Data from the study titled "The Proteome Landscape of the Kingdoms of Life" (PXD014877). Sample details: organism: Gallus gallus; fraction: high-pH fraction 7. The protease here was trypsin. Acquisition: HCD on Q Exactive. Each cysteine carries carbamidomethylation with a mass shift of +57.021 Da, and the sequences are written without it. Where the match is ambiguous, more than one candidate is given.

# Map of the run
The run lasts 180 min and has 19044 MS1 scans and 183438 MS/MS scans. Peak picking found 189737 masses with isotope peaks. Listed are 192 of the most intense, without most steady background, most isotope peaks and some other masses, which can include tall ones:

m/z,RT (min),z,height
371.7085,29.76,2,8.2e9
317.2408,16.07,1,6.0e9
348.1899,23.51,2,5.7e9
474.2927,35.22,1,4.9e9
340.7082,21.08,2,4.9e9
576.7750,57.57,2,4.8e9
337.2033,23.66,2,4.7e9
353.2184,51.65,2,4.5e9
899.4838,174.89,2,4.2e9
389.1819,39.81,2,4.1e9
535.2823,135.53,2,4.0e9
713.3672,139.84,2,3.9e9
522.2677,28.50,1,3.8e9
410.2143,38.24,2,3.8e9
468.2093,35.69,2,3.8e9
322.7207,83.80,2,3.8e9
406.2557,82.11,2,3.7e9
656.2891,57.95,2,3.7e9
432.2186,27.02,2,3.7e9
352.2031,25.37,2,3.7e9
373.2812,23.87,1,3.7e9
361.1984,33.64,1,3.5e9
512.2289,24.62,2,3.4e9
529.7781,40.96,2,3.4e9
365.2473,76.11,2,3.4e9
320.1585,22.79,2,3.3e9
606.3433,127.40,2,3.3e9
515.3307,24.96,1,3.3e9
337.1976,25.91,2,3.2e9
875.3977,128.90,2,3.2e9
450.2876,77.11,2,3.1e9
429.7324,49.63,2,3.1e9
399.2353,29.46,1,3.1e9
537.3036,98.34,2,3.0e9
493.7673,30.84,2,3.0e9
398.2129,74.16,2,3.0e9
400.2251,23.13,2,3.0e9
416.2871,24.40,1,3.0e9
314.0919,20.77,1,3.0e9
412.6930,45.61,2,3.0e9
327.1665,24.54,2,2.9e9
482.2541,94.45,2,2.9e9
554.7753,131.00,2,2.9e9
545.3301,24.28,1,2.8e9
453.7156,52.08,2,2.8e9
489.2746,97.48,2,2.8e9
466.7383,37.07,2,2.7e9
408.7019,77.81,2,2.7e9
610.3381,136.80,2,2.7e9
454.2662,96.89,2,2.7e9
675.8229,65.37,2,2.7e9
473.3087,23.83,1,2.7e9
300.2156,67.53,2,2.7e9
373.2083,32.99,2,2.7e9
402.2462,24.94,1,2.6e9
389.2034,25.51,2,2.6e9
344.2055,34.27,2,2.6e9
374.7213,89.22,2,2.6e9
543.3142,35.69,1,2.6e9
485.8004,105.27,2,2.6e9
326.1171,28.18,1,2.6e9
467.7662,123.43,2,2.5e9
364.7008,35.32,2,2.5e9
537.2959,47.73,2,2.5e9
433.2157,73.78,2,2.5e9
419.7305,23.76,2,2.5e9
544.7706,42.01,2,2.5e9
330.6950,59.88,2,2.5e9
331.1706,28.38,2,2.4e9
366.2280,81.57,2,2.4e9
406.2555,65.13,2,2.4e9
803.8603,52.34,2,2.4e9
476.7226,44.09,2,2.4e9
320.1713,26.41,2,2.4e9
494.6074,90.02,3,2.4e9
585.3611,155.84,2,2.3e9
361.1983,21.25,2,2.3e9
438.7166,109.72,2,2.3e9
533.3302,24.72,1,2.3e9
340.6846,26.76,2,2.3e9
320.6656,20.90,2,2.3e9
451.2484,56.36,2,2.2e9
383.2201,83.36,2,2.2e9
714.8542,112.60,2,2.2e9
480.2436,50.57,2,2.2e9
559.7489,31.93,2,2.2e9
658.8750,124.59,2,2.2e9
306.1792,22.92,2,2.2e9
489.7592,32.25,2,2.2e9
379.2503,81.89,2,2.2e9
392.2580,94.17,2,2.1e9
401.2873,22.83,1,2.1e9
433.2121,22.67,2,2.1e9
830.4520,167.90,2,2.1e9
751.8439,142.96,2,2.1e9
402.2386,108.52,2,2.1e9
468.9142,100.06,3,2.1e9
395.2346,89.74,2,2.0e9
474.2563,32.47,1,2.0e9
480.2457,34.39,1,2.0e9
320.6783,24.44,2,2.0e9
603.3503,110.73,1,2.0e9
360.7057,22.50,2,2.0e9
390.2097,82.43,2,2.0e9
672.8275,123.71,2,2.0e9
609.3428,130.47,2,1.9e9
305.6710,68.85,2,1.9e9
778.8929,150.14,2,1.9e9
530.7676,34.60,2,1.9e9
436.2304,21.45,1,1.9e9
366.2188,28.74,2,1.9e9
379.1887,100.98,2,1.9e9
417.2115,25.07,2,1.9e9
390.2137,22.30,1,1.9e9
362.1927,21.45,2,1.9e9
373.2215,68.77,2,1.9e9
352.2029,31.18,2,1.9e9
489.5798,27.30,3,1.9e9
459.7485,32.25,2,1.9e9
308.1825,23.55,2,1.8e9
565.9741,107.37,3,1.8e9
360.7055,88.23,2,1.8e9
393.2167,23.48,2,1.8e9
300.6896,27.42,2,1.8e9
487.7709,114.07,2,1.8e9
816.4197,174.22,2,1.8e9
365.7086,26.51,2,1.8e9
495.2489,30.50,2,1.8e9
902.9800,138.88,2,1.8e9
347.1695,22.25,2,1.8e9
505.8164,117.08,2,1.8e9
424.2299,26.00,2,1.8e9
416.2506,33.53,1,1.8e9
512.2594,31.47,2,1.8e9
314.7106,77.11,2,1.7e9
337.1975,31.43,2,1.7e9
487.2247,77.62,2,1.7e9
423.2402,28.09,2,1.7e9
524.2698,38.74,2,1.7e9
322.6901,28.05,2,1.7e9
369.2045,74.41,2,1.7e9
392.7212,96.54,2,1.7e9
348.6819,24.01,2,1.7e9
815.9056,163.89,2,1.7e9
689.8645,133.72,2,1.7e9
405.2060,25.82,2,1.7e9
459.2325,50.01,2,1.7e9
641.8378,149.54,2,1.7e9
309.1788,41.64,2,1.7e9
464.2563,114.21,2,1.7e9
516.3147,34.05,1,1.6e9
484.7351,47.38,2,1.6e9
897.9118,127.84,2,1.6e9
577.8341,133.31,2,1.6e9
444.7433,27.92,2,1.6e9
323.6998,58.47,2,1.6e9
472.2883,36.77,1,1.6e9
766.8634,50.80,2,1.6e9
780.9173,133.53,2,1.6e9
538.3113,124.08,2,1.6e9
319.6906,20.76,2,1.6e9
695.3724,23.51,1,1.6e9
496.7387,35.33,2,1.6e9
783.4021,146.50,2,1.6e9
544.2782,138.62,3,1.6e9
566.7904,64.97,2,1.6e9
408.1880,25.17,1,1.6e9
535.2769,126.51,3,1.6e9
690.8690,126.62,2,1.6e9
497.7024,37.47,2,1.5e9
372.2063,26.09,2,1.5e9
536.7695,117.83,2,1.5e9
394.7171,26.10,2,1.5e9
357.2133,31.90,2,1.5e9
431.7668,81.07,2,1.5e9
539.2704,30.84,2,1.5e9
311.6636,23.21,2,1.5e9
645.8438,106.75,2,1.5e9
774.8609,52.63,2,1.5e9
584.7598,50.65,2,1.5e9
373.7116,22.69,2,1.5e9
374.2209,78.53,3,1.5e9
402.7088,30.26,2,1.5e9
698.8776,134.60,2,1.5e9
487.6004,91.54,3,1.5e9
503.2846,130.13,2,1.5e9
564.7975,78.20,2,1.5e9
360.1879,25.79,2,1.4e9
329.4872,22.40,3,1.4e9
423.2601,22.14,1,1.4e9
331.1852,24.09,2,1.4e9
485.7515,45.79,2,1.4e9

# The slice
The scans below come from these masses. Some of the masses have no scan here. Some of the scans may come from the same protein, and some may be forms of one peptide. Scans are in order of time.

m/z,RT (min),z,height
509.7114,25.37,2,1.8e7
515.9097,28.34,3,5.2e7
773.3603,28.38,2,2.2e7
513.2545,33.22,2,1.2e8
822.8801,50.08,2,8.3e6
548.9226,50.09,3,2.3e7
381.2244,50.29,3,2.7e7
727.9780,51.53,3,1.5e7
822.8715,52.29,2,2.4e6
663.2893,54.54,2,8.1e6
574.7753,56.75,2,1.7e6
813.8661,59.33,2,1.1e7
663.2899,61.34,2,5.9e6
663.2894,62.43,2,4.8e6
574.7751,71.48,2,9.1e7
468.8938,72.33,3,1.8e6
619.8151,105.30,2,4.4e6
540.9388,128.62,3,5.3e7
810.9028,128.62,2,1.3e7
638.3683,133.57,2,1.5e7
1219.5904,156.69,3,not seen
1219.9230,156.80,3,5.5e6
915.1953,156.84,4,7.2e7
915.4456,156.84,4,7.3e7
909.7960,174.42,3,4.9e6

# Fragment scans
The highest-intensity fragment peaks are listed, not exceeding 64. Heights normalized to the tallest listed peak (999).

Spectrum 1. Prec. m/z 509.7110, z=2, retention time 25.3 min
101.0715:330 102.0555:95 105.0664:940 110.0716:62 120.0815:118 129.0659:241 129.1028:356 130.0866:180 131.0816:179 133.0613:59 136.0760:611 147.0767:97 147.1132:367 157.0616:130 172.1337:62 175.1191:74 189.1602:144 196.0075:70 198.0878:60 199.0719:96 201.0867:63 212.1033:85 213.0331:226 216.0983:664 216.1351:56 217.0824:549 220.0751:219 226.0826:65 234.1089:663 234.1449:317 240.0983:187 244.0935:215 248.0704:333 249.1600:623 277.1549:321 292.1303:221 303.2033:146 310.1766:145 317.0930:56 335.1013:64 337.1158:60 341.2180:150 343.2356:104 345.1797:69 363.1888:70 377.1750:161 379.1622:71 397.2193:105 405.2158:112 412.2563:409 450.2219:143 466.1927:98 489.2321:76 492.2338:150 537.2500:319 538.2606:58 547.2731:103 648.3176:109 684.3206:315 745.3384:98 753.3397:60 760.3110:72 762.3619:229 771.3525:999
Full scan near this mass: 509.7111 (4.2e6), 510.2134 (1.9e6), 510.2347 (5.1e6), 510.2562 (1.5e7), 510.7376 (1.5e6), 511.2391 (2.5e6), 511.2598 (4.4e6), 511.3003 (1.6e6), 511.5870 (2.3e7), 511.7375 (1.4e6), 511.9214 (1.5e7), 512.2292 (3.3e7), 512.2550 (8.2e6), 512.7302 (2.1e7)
Peptide matches: {"SCSFSSESK": "99%"}
Identified fragments: 102.06: E immonium; 120.08: F immonium; 129.10: y1-H2O; 130.09: y1-NH3; 147.11: y1; 216.14: y2-H2O; 220.08: a2; 234.14: y2; 248.07: b2; 317.09: b3-H2O; 335.10: b3; 345.18: y3-H2O; 363.19: y3; 377.18: y7-H2O++; 450.22: y4; 466.19: y8++; 537.25: y5; 684.32: y6; 753.34: y7-H2O; 771.35: y7

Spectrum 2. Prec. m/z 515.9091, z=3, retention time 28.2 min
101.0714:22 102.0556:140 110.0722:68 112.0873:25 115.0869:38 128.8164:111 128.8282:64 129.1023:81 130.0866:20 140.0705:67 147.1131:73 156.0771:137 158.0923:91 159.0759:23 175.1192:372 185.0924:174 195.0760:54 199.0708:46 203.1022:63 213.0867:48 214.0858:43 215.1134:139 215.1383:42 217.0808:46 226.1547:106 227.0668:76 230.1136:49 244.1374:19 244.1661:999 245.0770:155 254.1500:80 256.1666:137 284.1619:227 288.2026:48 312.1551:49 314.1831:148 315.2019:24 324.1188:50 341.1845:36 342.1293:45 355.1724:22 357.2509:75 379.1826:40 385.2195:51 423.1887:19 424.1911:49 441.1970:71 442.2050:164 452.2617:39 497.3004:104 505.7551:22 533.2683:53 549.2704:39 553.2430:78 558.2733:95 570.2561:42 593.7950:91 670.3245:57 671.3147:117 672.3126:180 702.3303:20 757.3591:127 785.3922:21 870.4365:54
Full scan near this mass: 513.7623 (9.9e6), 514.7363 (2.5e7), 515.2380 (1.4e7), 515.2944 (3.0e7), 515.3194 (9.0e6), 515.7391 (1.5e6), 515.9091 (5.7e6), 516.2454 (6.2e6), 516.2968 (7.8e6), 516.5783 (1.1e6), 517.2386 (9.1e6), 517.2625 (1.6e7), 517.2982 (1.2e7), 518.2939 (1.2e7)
Peptide matches: {"ETEASGTLSHTQER": "99%"}
Identified fragments: 101.07: Q immonium; 102.06: a1; 110.07: H immonium; 112.09: R-NH3 immonium; 158.09: y1-NH3; 175.12: y1; 203.10: a2; 213.09: b2-H2O; 342.13: b3-H2O; 379.18: y6++; 505.76: y9-H2O++; 533.27: y4; 549.27: y10-H2O++; 558.27: y10++; 593.80: y11++; 670.32: y5; 757.36: y6; 870.44: y7

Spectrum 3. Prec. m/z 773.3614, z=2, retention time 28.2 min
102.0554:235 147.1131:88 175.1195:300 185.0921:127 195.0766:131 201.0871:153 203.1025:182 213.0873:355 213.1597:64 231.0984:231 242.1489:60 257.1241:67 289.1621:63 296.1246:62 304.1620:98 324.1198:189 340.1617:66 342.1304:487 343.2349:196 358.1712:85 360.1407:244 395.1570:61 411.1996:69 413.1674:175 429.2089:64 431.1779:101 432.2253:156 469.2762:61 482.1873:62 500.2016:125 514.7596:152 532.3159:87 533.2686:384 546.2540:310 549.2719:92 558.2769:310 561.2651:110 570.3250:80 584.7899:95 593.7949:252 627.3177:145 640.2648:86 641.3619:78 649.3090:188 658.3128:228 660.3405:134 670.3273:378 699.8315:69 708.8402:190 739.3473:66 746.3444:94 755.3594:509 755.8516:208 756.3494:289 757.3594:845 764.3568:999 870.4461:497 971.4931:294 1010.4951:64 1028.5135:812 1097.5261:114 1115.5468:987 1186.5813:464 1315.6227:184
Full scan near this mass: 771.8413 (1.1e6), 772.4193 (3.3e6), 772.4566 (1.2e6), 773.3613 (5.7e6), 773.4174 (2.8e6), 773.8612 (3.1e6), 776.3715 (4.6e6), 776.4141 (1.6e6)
The same neutral mass as scan 2, in a different charge state and at about the same time. The peaks in common include scan 2's y1, y4, y5, y6, y7, y10++ and y11++.
Peptide matches: {"ETEASGTLSHTQER": "99%"}
Identified fragments: 102.06: a1; 175.12: y1; 201.09: int. EA; 203.10: a2; 213.09: b2-H2O; 231.10: b2; 304.16: y2; 342.13: b3-H2O; 360.14: b3; 413.17: b4-H2O; 431.18: b4; 432.23: y3; 500.20: b5-H2O; 514.76: y9++; 533.27: y4; 549.27: y10-H2O++; 558.28: y10++; 584.79: y11-H2O++; 593.79: y11++; 649.31: y12-H2O++; 658.31: y12++; 670.33: y5; 699.83: y13-H2O++; 708.84: y13++; 739.35: y6-H2O; 757.36: y6; 764.36: prec-H2O++; 870.45: y7; 971.49: y8; 1010.50: y9-H2O; 1028.51: y9; 1097.53: y10-H2O; 1115.55: y10; 1186.58: y11; 1315.62: y12

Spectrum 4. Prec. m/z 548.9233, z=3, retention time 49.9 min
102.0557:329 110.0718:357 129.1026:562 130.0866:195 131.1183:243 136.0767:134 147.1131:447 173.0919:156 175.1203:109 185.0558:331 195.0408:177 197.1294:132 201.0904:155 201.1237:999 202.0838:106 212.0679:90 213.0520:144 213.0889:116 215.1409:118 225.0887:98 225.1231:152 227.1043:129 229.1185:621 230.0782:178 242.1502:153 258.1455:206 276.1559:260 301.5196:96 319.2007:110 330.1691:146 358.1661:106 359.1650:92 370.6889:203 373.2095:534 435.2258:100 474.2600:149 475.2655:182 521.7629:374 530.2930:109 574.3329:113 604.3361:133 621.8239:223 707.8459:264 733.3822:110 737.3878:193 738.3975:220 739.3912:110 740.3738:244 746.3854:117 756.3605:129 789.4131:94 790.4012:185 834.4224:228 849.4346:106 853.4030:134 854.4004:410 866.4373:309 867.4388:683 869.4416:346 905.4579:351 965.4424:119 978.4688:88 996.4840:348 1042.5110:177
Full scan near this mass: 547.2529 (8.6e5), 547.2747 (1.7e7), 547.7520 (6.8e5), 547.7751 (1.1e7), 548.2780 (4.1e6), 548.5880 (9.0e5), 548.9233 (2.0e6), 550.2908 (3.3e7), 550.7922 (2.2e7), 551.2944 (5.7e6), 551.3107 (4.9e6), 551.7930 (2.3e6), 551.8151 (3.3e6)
Peptide matches: {"DNGDSLHATETQVEK at M+1": "99%"}
Identified fragments: 102.06: E immonium; 110.07: H immonium; 129.10: y1-H2O; 130.09: y1-NH3; 147.11: y1; 202.08: a2; 212.07: b2-H2O; 213.05: b2-NH3; 230.08: b2; 258.15: y2-H2O; 276.16: y2; 521.76: y9++; 604.34: y5; 621.82: y11++; 707.85: y13++; 733.38: y6; 756.36: y14-NH3++; 834.42: y7; 905.46: y8; 1042.51: y9

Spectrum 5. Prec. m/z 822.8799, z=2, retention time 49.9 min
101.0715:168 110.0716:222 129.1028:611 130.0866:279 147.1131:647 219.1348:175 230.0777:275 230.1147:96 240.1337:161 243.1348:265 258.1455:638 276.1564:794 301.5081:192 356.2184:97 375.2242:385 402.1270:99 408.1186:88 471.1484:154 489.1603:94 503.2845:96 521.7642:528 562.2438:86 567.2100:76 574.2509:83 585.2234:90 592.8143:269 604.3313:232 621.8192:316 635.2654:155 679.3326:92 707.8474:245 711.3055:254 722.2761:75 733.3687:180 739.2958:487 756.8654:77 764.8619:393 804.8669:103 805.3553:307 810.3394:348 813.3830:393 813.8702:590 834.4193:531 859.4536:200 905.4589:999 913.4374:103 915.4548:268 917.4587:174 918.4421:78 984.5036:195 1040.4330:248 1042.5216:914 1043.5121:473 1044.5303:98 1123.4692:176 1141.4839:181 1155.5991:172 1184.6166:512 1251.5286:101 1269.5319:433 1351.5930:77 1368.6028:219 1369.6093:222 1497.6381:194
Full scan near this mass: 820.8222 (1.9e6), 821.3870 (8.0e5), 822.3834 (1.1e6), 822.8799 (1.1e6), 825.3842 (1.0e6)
Peptide matches: {"DNGDSLHATETQVEK at M+1": "99%"}
Identified fragments: 101.07: Q immonium; 110.07: H immonium; 129.10: y1-H2O; 130.09: y1-NH3; 147.11: y1; 230.08: b2; 230.11: int. TQ; 258.15: y2-H2O; 276.16: y2; 375.22: y3; 402.13: b4; 471.15: b5-H2O; 489.16: b5; 503.28: y4; 521.76: y9++; 562.24: b11-H2O++; 585.22: b6-NH3; 604.33: y5; 621.82: y11++; 635.27: b12++; 679.33: y12++; 707.85: y13++; 711.31: a7; 722.28: b7-NH3; 733.37: y6; 739.30: b7; 764.86: y14++; 810.34: b8; 813.38: prec-H2O++; 813.87: prec-NH3++; 834.42: y7; 905.46: y8; 1040.43: b10; 1042.52: y9; 1123.47: b11-H2O; 1141.48: b11; 1155.60: y10; 1251.53: b12-H2O; 1269.53: b12; 1351.59: b13-NH3; 1368.60: b13; 1369.61: b13 isotope; 1497.64: b14

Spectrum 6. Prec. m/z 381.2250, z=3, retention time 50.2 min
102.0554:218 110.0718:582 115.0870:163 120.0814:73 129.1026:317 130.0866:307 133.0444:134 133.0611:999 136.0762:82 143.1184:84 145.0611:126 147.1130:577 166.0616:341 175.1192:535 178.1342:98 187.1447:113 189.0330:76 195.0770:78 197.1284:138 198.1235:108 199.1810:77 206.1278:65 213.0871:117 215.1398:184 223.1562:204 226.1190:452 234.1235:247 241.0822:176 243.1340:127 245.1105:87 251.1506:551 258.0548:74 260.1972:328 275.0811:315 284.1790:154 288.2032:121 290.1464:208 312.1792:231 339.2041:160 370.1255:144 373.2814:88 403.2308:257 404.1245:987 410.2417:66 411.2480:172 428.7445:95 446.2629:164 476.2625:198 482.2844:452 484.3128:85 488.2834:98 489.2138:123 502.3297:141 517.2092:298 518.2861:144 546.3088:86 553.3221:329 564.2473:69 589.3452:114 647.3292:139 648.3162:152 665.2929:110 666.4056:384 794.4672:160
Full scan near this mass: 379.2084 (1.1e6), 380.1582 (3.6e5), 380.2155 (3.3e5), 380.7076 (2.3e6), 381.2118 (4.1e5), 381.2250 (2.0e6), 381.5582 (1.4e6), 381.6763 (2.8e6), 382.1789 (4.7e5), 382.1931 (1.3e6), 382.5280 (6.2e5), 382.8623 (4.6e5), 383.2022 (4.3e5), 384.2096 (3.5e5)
Peptide matches: {"LHPQLAAVHR": "99%"}
Identified fragments: 110.07: H immonium; 175.12: y1; 206.13: y3++; 223.16: a2; 251.15: b2; 312.18: y2; 339.20: int. PQL; 410.24: int. PQLA; 411.25: y3; 446.26: y8++; 476.26: b4; 482.28: y4; 553.32: y5; 589.35: b5; 666.41: y6; 794.47: y7

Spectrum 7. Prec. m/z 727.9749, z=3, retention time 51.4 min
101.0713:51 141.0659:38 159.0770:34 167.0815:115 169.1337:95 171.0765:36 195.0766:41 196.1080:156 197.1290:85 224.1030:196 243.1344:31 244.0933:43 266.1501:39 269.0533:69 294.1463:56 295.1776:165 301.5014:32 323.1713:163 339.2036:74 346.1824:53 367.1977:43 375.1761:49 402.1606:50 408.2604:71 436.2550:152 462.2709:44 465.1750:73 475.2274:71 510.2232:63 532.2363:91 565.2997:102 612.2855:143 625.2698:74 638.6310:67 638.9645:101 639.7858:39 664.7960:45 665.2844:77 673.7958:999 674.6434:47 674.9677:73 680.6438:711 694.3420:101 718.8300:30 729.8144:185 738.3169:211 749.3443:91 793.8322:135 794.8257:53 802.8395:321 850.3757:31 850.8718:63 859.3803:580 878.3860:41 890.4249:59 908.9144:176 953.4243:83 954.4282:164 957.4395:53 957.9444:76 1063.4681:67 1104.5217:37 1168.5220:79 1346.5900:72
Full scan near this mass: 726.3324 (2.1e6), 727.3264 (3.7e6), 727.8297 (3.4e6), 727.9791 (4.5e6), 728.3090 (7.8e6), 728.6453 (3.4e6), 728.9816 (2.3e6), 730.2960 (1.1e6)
Peptide matches: {"TS[Phospho]PVLEEPGEGQEHHENGR": "95%", "T[Phospho]SPVLEEPGEGQEHHENGR": "5%"}
Positional isomers that this scan does not fully resolve.
Identified fragments (first sequence): 101.07: Q immonium; 169.13: int. PV-CO; 171.08: b2-H3PO4; 197.13: int. PV; 243.13: int. LE; 244.09: int. EN; 269.05: b2; 346.18: y3; 367.20: b4-H3PO4; 375.18: y6++; 465.18: b4; 475.23: y4; 532.24: y9++; 612.29: y5; 625.27: y11++; 638.63: y17+++; 638.96: y17+++ isotope; 664.80: y12-H2O++; 665.28: y12-NH3++; 673.80: y12++; 738.32: y13++; 749.34: y6; 793.83: y14-H2O++; 802.84: y14++; 850.38: y15-H2O++; 850.87: y15-NH3++; 859.38: y15++; 878.39: y7; 908.91: y16++; 957.44: y17++; 957.94: y17++ isotope; 1063.47: y9; 1346.59: y12

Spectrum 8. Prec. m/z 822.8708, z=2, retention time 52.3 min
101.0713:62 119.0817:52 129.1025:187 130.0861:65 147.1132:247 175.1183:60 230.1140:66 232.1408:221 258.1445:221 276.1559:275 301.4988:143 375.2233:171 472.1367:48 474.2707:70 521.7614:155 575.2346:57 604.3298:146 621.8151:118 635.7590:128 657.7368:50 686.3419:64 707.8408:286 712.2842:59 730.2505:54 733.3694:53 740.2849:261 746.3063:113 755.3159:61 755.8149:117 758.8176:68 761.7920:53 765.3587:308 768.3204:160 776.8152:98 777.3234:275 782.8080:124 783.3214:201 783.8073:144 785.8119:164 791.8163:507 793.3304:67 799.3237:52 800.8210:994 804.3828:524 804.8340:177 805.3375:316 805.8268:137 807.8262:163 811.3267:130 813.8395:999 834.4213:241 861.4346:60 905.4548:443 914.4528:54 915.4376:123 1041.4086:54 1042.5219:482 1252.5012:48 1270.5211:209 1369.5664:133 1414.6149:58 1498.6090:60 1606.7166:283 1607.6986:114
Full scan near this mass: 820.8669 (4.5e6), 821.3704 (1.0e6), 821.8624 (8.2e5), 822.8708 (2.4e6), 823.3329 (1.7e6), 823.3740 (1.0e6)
Peptide matches: {"DN[Deamidated]GDSLHATETQVEK": "99%"}
Identified fragments: 101.07: Q immonium; 129.10: y1-H2O; 130.09: y1-NH3; 147.11: y1; 258.14: y2-H2O; 276.16: y2; 375.22: y3; 472.14: b5-H2O; 521.76: y9++; 604.33: y5; 621.82: y11++; 635.76: b12++; 707.84: y13++; 712.28: a7; 733.37: y6; 740.28: b7; 765.36: y14++; 783.32: a8; 811.33: b8; 834.42: y7; 905.45: y8; 1041.41: b10; 1042.52: y9; 1252.50: b12-H2O; 1270.52: b12; 1369.57: b13; 1498.61: b14

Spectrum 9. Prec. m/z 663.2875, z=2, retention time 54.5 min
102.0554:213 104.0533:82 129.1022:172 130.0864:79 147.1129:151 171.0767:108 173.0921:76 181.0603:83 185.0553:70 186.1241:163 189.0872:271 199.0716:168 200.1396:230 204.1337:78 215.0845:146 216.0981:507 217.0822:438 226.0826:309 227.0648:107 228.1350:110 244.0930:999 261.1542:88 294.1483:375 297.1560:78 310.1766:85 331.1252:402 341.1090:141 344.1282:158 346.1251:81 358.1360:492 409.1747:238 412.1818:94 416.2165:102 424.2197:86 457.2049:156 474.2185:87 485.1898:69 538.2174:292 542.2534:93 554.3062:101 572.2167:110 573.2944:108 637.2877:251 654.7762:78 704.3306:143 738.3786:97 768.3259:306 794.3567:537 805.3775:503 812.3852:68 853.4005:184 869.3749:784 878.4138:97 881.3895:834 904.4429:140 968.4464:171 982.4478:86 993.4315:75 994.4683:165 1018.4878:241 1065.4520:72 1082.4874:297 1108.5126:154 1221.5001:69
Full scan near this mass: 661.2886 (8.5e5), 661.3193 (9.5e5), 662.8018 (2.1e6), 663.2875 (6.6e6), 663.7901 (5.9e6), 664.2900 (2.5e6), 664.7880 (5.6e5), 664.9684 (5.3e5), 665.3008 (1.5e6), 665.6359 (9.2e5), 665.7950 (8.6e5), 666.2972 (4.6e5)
Peptide matches: {"NENVTMVEDM[Oxidation]K": "99%"}
Identified fragments: 102.06: E immonium; 104.05: M immonium; 129.10: y1-H2O; 130.09: y1-NH3; 147.11: y1; 216.10: a2; 226.08: b2-H2O; 227.06: b2-NH3; 244.09: b2; 294.15: y2; 341.11: b3-NH3; 358.14: b3; 409.17: y3; 457.20: b4; 474.22: y4-CH4SO; 538.22: y4; 637.29: y5; 654.78: prec-NH3++; 704.33: y6-CH4SO; 768.33: y6; 805.38: y7-CH4SO; 869.37: y7; 904.44: y8-CH4SO; 968.45: y8; 1018.49: y9-CH4SO; 1065.45: y9-NH3; 1082.49: y9

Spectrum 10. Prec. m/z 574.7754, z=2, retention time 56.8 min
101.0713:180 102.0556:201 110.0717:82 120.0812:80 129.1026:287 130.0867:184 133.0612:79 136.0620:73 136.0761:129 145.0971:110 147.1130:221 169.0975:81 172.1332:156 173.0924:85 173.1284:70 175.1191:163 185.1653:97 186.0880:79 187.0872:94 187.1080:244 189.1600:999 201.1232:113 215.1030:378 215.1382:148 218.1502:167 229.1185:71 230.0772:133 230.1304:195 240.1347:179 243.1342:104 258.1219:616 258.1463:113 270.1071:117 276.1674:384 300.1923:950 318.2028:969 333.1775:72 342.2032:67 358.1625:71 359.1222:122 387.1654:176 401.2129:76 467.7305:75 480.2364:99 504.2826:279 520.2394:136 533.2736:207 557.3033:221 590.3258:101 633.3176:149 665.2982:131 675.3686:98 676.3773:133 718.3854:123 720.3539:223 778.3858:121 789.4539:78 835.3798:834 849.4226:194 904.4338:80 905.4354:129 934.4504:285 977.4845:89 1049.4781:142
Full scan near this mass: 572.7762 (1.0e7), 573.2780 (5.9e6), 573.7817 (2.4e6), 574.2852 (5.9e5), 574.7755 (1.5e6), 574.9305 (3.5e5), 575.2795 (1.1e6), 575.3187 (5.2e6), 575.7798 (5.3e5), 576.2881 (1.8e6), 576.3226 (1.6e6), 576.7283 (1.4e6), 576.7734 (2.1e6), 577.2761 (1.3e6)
Peptide matches: {"VDVDSIEDTR": "99%"}
Identified fragments: 102.06: E immonium; 175.12: y1; 187.11: a2; 215.10: b2; 276.17: y2; 358.16: int. IED; 467.73: y8++; 520.24: y4; 633.32: y5; 720.35: y6; 835.38: y7; 934.45: y8; 1049.48: y9

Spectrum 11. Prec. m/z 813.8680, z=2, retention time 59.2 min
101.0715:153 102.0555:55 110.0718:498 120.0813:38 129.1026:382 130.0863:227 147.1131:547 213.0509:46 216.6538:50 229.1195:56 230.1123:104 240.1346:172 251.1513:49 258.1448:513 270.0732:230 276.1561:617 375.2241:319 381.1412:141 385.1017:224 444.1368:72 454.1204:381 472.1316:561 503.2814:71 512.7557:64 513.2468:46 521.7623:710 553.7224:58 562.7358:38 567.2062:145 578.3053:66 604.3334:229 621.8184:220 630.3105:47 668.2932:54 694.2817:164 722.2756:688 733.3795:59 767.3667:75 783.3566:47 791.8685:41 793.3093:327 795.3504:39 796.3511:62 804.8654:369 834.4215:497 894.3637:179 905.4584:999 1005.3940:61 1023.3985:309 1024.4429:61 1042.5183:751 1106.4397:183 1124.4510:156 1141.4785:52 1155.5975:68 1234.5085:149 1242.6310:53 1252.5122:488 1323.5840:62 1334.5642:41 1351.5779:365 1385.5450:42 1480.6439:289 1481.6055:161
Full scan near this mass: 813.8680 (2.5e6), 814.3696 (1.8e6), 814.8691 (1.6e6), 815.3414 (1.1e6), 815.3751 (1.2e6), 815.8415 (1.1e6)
Compared with scan 8, this peptide measures about 18.01 Da lighter. The peaks in common include that scan's y3, y5, y6, y7, y8, y9, y9++ and y11++. Moved by the same mass: that scan's b7 to 722.28, b8 to 793.31, b10 to 1023.40, b12 to 1252.51, b13 to 1351.58.
Peptide matches: {"DN[Ammonia-loss]GDSLHATETQVEK": "70%"}
Identified fragments: 101.07: Q immonium; 102.06: E immonium; 110.07: H immonium; 129.10: y1-H2O; 130.09: y1-NH3; 147.11: y1; 213.05: b2; 229.12: int. VE; 230.11: int. TQ; 251.15: int. LH; 258.14: y2-H2O; 270.07: b3; 276.16: y2; 375.22: y3; 385.10: b4; 444.14: a5; 454.12: b5-H2O; 472.13: b5; 503.28: y4; 512.76: y9-H2O++; 513.25: y9-NH3++; 521.76: y9++; 553.72: b11-H2O++; 562.74: b11++; 567.21: b6-H2O; 578.31: y10++; 604.33: y5; 621.82: y11++; 694.28: a7; 722.28: b7; 733.38: y6; 793.31: b8; 804.87: prec-H2O++; 834.42: y7; 894.36: b9; 905.46: y8; 1005.39: b10-H2O; 1023.40: b10; 1042.52: y9; 1106.44: b11-H2O; 1124.45: b11; 1155.60: y10; 1234.51: b12-H2O; 1242.63: y11; 1252.51: b12; 1323.58: a13; 1334.56: b13-NH3; 1351.58: b13

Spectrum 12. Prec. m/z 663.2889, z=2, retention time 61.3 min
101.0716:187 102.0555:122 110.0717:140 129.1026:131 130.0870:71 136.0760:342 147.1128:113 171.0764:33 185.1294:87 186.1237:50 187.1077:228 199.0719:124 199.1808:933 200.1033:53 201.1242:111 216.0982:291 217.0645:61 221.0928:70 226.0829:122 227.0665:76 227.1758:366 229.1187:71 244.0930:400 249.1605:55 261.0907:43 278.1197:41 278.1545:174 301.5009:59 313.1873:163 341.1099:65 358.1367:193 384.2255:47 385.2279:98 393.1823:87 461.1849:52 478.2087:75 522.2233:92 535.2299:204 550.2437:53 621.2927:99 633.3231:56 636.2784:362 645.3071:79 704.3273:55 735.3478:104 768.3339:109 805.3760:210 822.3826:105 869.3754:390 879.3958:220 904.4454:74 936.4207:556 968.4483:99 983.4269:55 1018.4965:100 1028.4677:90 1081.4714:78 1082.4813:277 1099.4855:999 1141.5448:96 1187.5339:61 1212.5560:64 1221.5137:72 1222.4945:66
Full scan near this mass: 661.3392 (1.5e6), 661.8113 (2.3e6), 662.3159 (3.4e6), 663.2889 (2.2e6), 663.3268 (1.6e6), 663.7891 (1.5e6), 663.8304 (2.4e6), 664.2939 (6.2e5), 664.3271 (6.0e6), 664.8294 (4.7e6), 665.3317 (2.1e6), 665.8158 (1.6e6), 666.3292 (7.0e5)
The same precursor as scan 9, but 7 min later. A modification may sit on another residue here, which would move the fragments between the two sites. Shared peaks include scan 9's b2, b3, y1, y6, y7, y8 and y9.
Peptide matches: {"NENVTM[Oxidation]VEDMK": "99%"}
Identified fragments: 102.06: E immonium; 129.10: y1-H2O; 130.09: y1-NH3; 147.11: y1; 216.10: a2; 226.08: b2-H2O; 227.07: b2-NH3; 244.09: b2; 278.15: y2; 341.11: b3-NH3; 358.14: b3; 393.18: y3; 522.22: y4; 621.29: y5; 704.33: y6-CH4SO; 768.33: y6; 805.38: y7-CH4SO; 869.38: y7; 904.45: y8-CH4SO; 968.45: y8; 1018.50: y9-CH4SO; 1082.48: y9

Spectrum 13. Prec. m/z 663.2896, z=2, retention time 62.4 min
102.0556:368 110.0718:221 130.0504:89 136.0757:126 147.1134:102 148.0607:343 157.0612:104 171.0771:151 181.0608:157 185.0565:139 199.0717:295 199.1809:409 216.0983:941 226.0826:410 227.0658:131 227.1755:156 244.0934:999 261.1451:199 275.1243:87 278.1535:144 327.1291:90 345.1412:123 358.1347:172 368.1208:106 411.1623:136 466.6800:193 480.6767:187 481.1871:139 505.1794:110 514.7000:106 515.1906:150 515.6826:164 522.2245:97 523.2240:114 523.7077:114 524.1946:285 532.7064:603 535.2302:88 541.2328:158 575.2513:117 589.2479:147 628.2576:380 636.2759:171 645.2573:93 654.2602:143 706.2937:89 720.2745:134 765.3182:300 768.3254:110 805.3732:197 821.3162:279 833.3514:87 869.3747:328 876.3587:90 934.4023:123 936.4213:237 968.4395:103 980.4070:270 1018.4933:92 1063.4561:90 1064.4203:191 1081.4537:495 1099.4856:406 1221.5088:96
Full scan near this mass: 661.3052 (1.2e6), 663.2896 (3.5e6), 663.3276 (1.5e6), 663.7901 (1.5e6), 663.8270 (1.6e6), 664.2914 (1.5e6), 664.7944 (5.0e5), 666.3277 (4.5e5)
The same precursor as scan 12. Recurring here: scan 12's b2, b3, y1, y2, y4, y6, y7 and y8.
Peptide matches: {"NENVTM[Oxidation]VEDMK": "99%"}
Identified fragments: 102.06: E immonium; 147.11: y1; 216.10: a2; 226.08: b2-H2O; 227.07: b2-NH3; 244.09: b2; 278.15: y2; 358.13: b3; 522.22: y4; 541.23: b5-NH3; 768.33: y6; 805.37: y7-CH4SO; 869.37: y7; 968.44: y8; 1018.49: y9-CH4SO

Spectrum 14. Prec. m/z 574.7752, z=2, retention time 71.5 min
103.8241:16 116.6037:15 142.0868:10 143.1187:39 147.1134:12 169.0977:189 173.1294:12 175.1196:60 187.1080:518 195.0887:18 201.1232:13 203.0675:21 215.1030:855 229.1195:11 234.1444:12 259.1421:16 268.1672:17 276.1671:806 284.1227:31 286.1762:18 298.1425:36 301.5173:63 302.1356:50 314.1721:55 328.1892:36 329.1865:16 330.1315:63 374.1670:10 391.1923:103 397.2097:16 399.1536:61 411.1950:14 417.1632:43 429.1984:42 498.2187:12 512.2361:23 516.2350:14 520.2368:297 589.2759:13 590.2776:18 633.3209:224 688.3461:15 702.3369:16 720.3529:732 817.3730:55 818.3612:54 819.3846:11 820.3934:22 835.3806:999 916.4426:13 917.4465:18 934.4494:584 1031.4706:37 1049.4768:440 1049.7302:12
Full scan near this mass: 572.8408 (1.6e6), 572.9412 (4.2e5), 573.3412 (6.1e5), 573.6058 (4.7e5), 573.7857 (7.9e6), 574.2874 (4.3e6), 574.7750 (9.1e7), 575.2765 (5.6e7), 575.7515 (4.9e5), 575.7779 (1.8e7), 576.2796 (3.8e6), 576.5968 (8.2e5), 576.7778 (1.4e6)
The same precursor as scan 10, but 15 min later. Shared peaks include that scan's y1, y2, y4, y5, y6, y7, y8 and y9.
Peptide matches: {"VDVDSIEDTR": "99%"}
Identified fragments: 173.13: int. SI-CO; 175.12: y1; 187.11: a2; 201.12: int. SI; 203.07: int. DS; 215.10: b2; 259.14: y2-NH3; 276.17: y2; 284.12: int. VDS-H2O; 286.18: a3; 302.14: int. VDS; 314.17: b3; 330.13: int. DVD; 374.17: y3-NH3; 391.19: y3; 417.16: int. DVDS; 429.20: b4; 498.22: b5-H2O; 516.24: b5; 520.24: y4; 633.32: y5; 702.34: y6-H2O; 720.35: y6; 817.37: y7-H2O; 818.36: y7-NH3; 835.38: y7; 916.44: y8-H2O; 934.45: y8; 1031.47: y9-H2O; 1049.48: y9

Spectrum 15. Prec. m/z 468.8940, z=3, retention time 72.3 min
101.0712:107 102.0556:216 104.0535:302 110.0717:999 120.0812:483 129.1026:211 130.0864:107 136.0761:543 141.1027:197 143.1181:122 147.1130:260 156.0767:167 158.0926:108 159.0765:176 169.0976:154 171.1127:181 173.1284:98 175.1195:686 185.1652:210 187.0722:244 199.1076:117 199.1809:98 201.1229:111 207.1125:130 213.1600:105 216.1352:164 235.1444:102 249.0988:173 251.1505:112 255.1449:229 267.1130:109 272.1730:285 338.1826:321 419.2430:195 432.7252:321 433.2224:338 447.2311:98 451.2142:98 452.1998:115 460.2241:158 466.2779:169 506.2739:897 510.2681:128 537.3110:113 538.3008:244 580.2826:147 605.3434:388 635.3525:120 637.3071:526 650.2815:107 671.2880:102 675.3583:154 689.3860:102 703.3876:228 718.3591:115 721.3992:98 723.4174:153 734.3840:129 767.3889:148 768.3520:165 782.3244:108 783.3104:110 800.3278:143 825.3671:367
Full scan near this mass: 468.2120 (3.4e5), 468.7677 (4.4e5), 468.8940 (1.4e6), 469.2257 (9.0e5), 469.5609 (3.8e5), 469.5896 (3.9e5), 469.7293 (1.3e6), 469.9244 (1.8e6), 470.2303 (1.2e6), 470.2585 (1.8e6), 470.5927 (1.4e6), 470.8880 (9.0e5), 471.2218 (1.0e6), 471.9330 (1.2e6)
Peptide matches: {"QHYNAGEVSFPR": "99%"}
Identified fragments: 101.07: a1; 102.06: E immonium; 110.07: H immonium; 120.08: F immonium; 136.08: Y immonium; 158.09: y1-NH3; 159.08: int. GE-CO; 175.12: y1; 187.07: int. GE; 249.10: b2-NH3; 255.14: y2-NH3; 272.17: y2; 419.24: y3; 506.27: y4; 605.34: y5; 671.29: b6; 734.38: y6; 782.32: b7-H2O; 783.31: b7-NH3; 800.33: b7

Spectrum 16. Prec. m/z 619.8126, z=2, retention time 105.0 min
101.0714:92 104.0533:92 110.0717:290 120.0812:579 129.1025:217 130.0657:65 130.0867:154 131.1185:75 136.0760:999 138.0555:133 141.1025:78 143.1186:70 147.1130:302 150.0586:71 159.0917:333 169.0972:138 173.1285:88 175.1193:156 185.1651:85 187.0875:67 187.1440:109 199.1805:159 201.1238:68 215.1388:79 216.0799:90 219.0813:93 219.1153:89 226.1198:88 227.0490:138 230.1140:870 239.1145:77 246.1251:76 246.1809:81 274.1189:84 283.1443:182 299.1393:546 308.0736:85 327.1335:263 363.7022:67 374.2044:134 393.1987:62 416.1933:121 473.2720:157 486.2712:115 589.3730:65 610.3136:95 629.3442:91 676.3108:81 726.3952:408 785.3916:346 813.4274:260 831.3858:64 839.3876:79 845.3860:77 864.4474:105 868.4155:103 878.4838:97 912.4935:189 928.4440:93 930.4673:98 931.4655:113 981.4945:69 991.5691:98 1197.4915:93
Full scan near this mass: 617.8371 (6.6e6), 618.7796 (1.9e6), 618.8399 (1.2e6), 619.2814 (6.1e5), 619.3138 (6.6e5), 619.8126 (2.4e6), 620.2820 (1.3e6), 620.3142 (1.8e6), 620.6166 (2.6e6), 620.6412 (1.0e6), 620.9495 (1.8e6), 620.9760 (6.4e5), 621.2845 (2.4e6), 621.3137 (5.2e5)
Peptide matches: {"YYVSPPQWAK": "99%"}
Identified fragments: 101.07: Q immonium; 129.10: y1-H2O; 130.09: y1-NH3; 136.08: Y immonium; 147.11: y1; 159.09: W immonium; 201.12: y2-NH3; 299.14: a2; 327.13: b2; 363.70: y6++; 629.34: y5; 726.40: y6; 813.43: y7; 912.49: y8

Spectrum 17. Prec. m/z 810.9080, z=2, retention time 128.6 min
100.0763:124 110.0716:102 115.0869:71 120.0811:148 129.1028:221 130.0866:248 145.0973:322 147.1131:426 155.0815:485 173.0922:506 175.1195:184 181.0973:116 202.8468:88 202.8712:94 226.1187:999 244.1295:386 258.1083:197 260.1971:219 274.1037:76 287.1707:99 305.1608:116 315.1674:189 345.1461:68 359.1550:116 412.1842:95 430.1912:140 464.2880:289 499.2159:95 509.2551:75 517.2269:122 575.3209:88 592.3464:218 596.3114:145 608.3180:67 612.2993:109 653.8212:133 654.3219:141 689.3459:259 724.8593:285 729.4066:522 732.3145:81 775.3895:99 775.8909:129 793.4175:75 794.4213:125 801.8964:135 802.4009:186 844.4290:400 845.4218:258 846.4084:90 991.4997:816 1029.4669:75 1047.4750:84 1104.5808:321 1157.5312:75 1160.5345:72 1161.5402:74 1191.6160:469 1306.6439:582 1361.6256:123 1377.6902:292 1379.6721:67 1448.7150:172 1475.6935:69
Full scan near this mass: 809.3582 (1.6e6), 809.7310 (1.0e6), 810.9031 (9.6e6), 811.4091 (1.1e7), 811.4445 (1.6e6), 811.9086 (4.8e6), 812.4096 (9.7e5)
Peptide matches: {"ATAADSLFDHQGFLK": "99%"}
Identified fragments: 110.07: H immonium; 120.08: F immonium; 129.10: y1-H2O; 130.09: y1-NH3; 145.10: a2; 147.11: y1; 155.08: b2-H2O; 173.09: b2; 226.12: b3-H2O; 244.13: b3; 258.11: int. AAD; 260.20: y2; 274.10: int. ADS; 287.17: a4; 315.17: b4; 359.16: int. TAAD; 412.18: b5-H2O; 430.19: b5; 464.29: y4; 499.22: b6-H2O; 517.23: b6; 575.32: y5-NH3; 592.35: y5; 596.31: y10++; 612.30: b7-H2O; 653.82: y11++; 654.32: y11++ isotope; 689.35: y12++; 724.86: y13++; 729.41: y6; 775.39: y14++; 775.89: y14++ isotope; 801.90: prec-H2O++; 802.40: prec-NH3++; 844.43: y7; 991.50: y8; 1029.47: b10; 1104.58: y9; 1157.53: b11; 1191.62: y10; 1306.64: y11; 1361.63: b13; 1377.69: y12; 1448.72: y13

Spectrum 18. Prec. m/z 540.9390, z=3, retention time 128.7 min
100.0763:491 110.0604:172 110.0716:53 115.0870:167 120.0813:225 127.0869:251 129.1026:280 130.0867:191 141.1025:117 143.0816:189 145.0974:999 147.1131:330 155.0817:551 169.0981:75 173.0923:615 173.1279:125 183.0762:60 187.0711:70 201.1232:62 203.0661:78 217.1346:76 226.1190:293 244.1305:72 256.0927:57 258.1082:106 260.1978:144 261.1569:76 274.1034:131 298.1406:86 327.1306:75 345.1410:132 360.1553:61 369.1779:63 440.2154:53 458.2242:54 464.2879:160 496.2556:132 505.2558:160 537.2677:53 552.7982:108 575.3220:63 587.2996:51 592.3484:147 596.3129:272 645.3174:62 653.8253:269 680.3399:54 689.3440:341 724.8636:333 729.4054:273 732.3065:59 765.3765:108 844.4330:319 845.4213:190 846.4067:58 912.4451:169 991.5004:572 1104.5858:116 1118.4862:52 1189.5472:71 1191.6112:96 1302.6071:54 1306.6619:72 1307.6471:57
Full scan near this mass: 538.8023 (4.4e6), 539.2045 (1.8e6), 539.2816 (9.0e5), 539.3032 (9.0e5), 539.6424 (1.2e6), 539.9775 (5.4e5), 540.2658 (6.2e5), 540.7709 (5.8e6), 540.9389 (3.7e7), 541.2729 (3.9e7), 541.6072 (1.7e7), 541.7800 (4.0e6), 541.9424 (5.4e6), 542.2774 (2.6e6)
The same neutral mass as scan 17, at another charge and at about the same time. Shared peaks include that scan's y7, y8, y9, y10, y10++, y11++, y12++ and y13++.
Peptide matches: {"ATAADSLFDHQGFLK": "99%"}
Identified fragments: 110.07: H immonium; 115.09: int. AA-CO; 120.08: F immonium; 129.10: y1-H2O; 130.09: y1-NH3; 143.08: int. AA; 145.10: a2; 147.11: y1; 155.08: b2-H2O; 173.09: b2; 173.13: int. SL-CO; 187.07: int. AD; 201.12: int. SL; 203.07: int. DS; 226.12: b3-H2O; 244.13: b3; 256.09: int. ADS-H2O; 258.11: int. AAD; 260.20: y2; 274.10: int. ADS; 345.14: int. AADS; 464.29: y4; 496.26: y8++; 552.80: y9++; 575.32: y5-NH3; 592.35: y5; 596.31: y10++; 645.32: y11-NH3++; 653.83: y11++; 680.34: y12-H2O++; 689.34: y12++; 724.86: y13++; 729.41: y6; 844.43: y7; 991.50: y8; 1104.59: y9; 1191.61: y10

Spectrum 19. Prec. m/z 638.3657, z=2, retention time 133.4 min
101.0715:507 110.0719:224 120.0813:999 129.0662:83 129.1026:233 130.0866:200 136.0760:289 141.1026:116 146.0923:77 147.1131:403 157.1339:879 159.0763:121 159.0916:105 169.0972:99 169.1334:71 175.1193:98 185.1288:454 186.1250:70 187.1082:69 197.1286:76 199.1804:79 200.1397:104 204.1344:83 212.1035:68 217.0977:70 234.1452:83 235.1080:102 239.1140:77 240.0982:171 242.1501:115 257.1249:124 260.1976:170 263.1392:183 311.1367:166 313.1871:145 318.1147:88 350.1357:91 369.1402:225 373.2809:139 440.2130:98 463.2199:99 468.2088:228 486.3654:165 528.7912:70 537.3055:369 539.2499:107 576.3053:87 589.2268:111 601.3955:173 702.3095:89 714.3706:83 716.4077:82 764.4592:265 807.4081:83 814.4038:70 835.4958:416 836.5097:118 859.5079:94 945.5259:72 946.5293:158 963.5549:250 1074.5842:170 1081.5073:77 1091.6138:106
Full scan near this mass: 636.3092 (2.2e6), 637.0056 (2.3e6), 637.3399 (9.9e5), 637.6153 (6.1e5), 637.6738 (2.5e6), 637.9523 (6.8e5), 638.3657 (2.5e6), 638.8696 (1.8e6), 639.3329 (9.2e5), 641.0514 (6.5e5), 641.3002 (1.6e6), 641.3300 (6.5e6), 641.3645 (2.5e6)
Peptide matches: {"ALQQAYDILIK": "90%"}
Identified fragments: 101.07: Q immonium; 129.10: y1-H2O; 130.09: y1-NH3; 136.08: Y immonium; 147.11: y1; 157.13: a2; 185.13: b2; 235.11: int. AY; 242.15: int. LQ; 257.12: int. QQ; 260.20: y2; 313.19: b3; 350.14: int. AYD; 373.28: y3; 463.22: int. AYDI; 486.37: y4; 537.31: y9-H2O++; 601.40: y5; 764.46: y6; 835.50: y7; 946.53: y8-NH3; 963.55: y8; 1074.58: y9-NH3; 1091.61: y9

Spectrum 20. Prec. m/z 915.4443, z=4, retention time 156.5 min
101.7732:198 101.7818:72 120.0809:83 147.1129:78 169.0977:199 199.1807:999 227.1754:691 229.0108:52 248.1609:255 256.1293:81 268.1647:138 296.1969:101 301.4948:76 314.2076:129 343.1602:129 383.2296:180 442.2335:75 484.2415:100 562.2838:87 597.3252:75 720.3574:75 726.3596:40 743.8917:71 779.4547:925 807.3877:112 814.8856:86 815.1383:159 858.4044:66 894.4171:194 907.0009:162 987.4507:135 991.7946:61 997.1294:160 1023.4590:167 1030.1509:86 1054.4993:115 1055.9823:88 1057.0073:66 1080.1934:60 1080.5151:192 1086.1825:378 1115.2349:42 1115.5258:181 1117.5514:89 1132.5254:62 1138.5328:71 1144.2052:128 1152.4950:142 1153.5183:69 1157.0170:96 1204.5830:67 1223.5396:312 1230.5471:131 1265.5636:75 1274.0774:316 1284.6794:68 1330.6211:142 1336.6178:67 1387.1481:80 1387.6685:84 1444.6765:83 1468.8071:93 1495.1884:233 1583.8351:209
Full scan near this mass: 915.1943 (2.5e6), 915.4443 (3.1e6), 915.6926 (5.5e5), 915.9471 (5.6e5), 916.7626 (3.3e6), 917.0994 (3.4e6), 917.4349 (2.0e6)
Peptide matches: {"LLSSPAVTDLISFSDHPQSSHTIAEESSSAAEQSK at M+2": "99%"}
Identified fragments: 120.08: F immonium; 147.11: y1; 169.10: int. PA; 199.18: a2; 227.18: b2; 256.13: int. SPA; 268.16: int. PAV; 296.20: b3-H2O; 314.21: b3; 343.16: int. SSPA; 383.23: b4-H2O; 484.24: int. PAVTD; 562.28: y5; 597.33: int. PAVTDL; 720.36: y7; 807.39: y8; 858.40: y33++++; 894.42: y9; 987.45: y19++; 997.13: y28+++; 1023.46: y10; 1030.15: y29+++; 1055.98: y20++; 1086.18: y31+++; 1144.21: y33+++; 1152.50: y11; 1157.02: y22++; 1223.54: y12; 1230.55: y23++; 1265.56: y24-NH3++; 1274.08: y24++; 1330.62: y25++; 1336.62: y13; 1387.15: y26++; 1444.68: y27++; 1495.19: y28++

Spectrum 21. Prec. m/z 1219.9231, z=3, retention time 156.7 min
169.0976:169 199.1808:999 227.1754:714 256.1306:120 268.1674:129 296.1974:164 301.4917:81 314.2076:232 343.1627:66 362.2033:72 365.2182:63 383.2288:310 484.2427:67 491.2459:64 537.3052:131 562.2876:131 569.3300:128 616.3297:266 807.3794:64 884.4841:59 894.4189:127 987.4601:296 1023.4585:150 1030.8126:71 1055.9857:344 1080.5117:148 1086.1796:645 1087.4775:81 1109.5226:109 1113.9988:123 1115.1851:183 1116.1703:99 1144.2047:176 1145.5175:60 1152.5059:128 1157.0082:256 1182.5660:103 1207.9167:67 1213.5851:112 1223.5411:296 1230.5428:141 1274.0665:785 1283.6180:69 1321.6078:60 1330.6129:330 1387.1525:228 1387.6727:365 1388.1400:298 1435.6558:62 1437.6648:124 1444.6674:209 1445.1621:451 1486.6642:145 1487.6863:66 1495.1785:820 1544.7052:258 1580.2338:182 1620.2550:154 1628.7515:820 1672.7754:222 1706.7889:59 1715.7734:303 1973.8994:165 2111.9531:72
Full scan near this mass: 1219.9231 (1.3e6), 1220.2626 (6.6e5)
Peptide matches: {"LLSSPAVTDLISFSDHPQSSHTIAEESSSAAEQSK at M+1": "99%"}
Identified fragments: 169.10: int. PA; 199.18: a2; 227.18: b2; 256.13: int. SPA; 268.17: int. PAV; 296.20: b3-H2O; 314.21: b3; 343.16: int. SSPA; 362.20: y3; 383.23: b4-H2O; 484.24: int. PAVTD; 491.25: y4; 562.29: y5; 569.33: b6; 807.38: y8; 884.48: b9; 894.42: y9; 987.46: y19++; 1023.46: y10; 1055.99: y20++; 1115.19: y32+++; 1144.20: y33+++; 1152.51: y11; 1157.01: y22++; 1213.59: prec-H2O+++; 1223.54: y12; 1230.54: y23++; 1274.07: y24++; 1321.61: y25-H2O++; 1330.61: y25++; 1387.15: y26++; 1435.66: y27-H2O++; 1437.66: y14; 1444.67: y27++; 1445.16: y27++ isotope; 1486.66: y28-NH3++; 1495.18: y28++; 1544.71: y29++; 1580.23: y30++; 1620.26: y31-NH3++; 1628.75: y31++; 1706.79: y33-H2O++; 1715.77: y33++; 1973.90: y19

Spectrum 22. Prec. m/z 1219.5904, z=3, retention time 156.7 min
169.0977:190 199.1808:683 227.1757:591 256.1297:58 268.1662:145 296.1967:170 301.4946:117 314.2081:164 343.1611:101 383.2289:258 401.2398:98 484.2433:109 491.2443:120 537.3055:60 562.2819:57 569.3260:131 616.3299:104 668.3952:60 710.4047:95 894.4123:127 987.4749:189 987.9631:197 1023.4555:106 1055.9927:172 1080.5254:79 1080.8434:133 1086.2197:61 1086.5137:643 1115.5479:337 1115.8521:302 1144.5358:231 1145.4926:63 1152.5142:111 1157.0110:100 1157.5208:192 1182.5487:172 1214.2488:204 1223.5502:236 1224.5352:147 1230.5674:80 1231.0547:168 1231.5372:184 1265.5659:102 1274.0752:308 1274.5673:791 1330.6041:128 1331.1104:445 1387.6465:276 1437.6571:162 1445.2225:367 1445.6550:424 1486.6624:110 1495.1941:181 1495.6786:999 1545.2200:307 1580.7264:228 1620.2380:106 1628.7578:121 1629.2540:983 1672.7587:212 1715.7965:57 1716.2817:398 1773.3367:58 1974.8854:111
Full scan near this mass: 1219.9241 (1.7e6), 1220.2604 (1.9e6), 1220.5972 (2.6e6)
Peptide matches: {"LLSSPAVTDLISFSDHPQSSHTIAEESSSAAEQSK": "99%"}
Identified fragments: 199.18: a2; 227.18: b2; 256.13: int. SPA; 268.17: int. PAV; 296.20: b3-H2O; 314.21: b3; 343.16: int. SSPA; 383.23: b4-H2O; 401.24: b4; 484.24: int. PAVTD; 491.24: y4; 562.28: y5; 569.33: b6; 668.40: b7; 894.41: y9; 987.47: y19++; 1023.46: y10; 1055.99: y20++; 1152.51: y11; 1157.01: y22++; 1157.52: y22++ isotope; 1223.55: y12; 1230.57: y23++; 1265.57: y24-NH3++; 1274.08: y24++; 1274.57: y24++ isotope; 1330.60: y25++; 1437.66: y14; 1486.66: y28-NH3++; 1495.19: y28++; 1620.24: y31-NH3++; 1628.76: y31++; 1715.80: y33++

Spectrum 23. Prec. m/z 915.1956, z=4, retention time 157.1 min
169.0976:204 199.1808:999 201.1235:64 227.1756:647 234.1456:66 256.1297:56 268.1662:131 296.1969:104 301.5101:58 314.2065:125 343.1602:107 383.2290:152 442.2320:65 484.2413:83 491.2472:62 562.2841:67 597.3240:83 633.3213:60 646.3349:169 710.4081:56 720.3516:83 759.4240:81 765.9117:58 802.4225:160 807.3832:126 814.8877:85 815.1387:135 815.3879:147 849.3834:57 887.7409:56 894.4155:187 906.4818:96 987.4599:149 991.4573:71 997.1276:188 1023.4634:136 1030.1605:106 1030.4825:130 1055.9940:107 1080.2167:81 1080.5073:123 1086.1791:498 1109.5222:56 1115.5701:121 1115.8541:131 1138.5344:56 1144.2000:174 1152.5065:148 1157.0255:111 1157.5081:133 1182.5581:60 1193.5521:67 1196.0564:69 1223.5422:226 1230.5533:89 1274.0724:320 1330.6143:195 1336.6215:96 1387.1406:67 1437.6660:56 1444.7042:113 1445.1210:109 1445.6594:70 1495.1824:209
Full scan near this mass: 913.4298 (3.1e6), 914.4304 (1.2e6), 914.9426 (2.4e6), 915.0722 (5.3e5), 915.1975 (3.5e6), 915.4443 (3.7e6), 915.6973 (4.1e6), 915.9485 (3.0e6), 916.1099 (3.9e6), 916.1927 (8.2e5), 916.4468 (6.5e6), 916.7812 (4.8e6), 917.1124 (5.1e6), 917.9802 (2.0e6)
Peptide matches: {"LLSSPAVTDLISFSDHPQSSHTIAEESSSAAEQSK at M+1": "99%"}
Identified fragments: 169.10: int. PA; 199.18: a2; 201.12: int. LS; 227.18: b2; 234.15: y2; 256.13: int. SPA; 268.17: int. PAV; 296.20: b3-H2O; 314.21: b3; 343.16: int. SSPA; 383.23: b4-H2O; 484.24: int. PAVTD; 491.25: y4; 562.28: y5; 597.32: int. PAVTDL; 633.32: y6; 720.35: y7; 807.38: y8; 894.42: y9; 987.46: y19++; 997.13: y28+++; 1023.46: y10; 1030.16: y29+++; 1055.99: y20++; 1086.18: y31+++; 1144.20: y33+++; 1152.51: y11; 1157.03: y22++; 1223.54: y12; 1230.55: y23++; 1274.07: y24++; 1330.61: y25++; 1336.62: y13; 1387.14: y26++; 1437.67: y14; 1495.18: y28++

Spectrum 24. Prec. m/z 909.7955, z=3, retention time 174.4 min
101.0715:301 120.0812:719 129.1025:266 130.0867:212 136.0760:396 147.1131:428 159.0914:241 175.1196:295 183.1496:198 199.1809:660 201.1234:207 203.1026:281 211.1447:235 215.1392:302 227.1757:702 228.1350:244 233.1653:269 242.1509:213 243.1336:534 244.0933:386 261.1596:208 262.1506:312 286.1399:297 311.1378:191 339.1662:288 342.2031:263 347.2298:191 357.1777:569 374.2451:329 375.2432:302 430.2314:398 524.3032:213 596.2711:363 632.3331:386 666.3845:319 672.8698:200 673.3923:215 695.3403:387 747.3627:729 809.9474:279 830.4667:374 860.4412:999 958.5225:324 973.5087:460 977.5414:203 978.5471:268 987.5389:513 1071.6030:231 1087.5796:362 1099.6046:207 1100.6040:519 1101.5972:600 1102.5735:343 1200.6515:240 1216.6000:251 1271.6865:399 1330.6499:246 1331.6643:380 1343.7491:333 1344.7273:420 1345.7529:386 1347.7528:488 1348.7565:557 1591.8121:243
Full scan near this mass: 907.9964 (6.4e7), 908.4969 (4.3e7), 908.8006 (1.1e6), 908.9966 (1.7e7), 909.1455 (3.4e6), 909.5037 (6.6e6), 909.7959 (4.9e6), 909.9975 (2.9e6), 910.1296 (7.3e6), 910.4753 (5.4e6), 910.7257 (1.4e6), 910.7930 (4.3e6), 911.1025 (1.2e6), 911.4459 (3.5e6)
Peptide matches: {"VADYFVVAGLTDTDTANLLDQEISR at M+1": "90%"}
Identified fragments: 101.07: Q immonium; 120.08: F immonium; 136.08: Y immonium; 175.12: y1; 228.14: int. VAG; 242.15: int. AGL; 262.15: y2; 286.14: b3; 342.20: int. LLD; 357.18: int. LDQ; 596.27: b5; 632.33: y5; 695.34: b6; 747.36: y6; 860.44: y7; 1087.58: y9

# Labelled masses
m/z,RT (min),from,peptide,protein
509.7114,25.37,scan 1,SCSFSSESK,DENND4C
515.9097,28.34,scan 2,ETEASGTLSHTQER,DENND4C
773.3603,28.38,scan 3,ETEASGTLSHTQER,DENND4C
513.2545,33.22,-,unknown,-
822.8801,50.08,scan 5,DNGDSLHATETQVEK at M+1,DENND4C
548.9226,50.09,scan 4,DNGDSLHATETQVEK at M+1,DENND4C
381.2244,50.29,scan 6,LHPQLAAVHR,DENND4C
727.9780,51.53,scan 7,TS[Phospho]PVLEEPGEGQEHHENGR (site uncertain),DENND4C
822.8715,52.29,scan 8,DN[Deamidated]GDSLHATETQVEK,DENND4C
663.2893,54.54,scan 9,NENVTMVEDM[Oxidation]K,DENND4C
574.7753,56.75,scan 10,VDVDSIEDTR,DENND4C
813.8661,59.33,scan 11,DN[Ammonia-loss]GDSLHATETQVEK (uncertain),"DENND4C, if the peptide is right"
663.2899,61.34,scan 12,NENVTM[Oxidation]VEDMK,DENND4C
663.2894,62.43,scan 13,NENVTM[Oxidation]VEDMK,DENND4C
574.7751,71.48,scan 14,VDVDSIEDTR,DENND4C
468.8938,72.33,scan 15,QHYNAGEVSFPR,DENND4C
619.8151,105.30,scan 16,YYVSPPQWAK,DENND4C
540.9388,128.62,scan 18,ATAADSLFDHQGFLK,DENND4C
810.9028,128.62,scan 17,ATAADSLFDHQGFLK,DENND4C
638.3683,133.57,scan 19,ALQQAYDILIK,DENND4C
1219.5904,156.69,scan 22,LLSSPAVTDLISFSDHPQSSHTIAEESSSAAEQSK,DENND4C
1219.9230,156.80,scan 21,LLSSPAVTDLISFSDHPQSSHTIAEESSSAAEQSK at M+1,DENND4C
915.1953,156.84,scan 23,LLSSPAVTDLISFSDHPQSSHTIAEESSSAAEQSK at M+1,DENND4C
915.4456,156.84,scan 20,LLSSPAVTDLISFSDHPQSSHTIAEESSSAAEQSK at M+2,DENND4C
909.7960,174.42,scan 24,VADYFVVAGLTDTDTANLLDQEISR at M+1,DENND4C

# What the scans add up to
- Scans 1, 2, 3, 4, 5, 6, 7, 8, 9, 10, 12, 13, 14, 15, 16, 17, 18, 19, 20, 21, 22, 23 and 24: 13 peptides of DENN domain containing 4C (DENND4C, A0A8V0YX50). These scans cover residues 9-33, 522-531, 591-605, 663-672, 762-771, 798-808, 976-990, 1090-1098, 1175-1204, 1304-1317, 1487-1498 and 1615-1649 of its 1950 residues. Scan 11 may belong here too.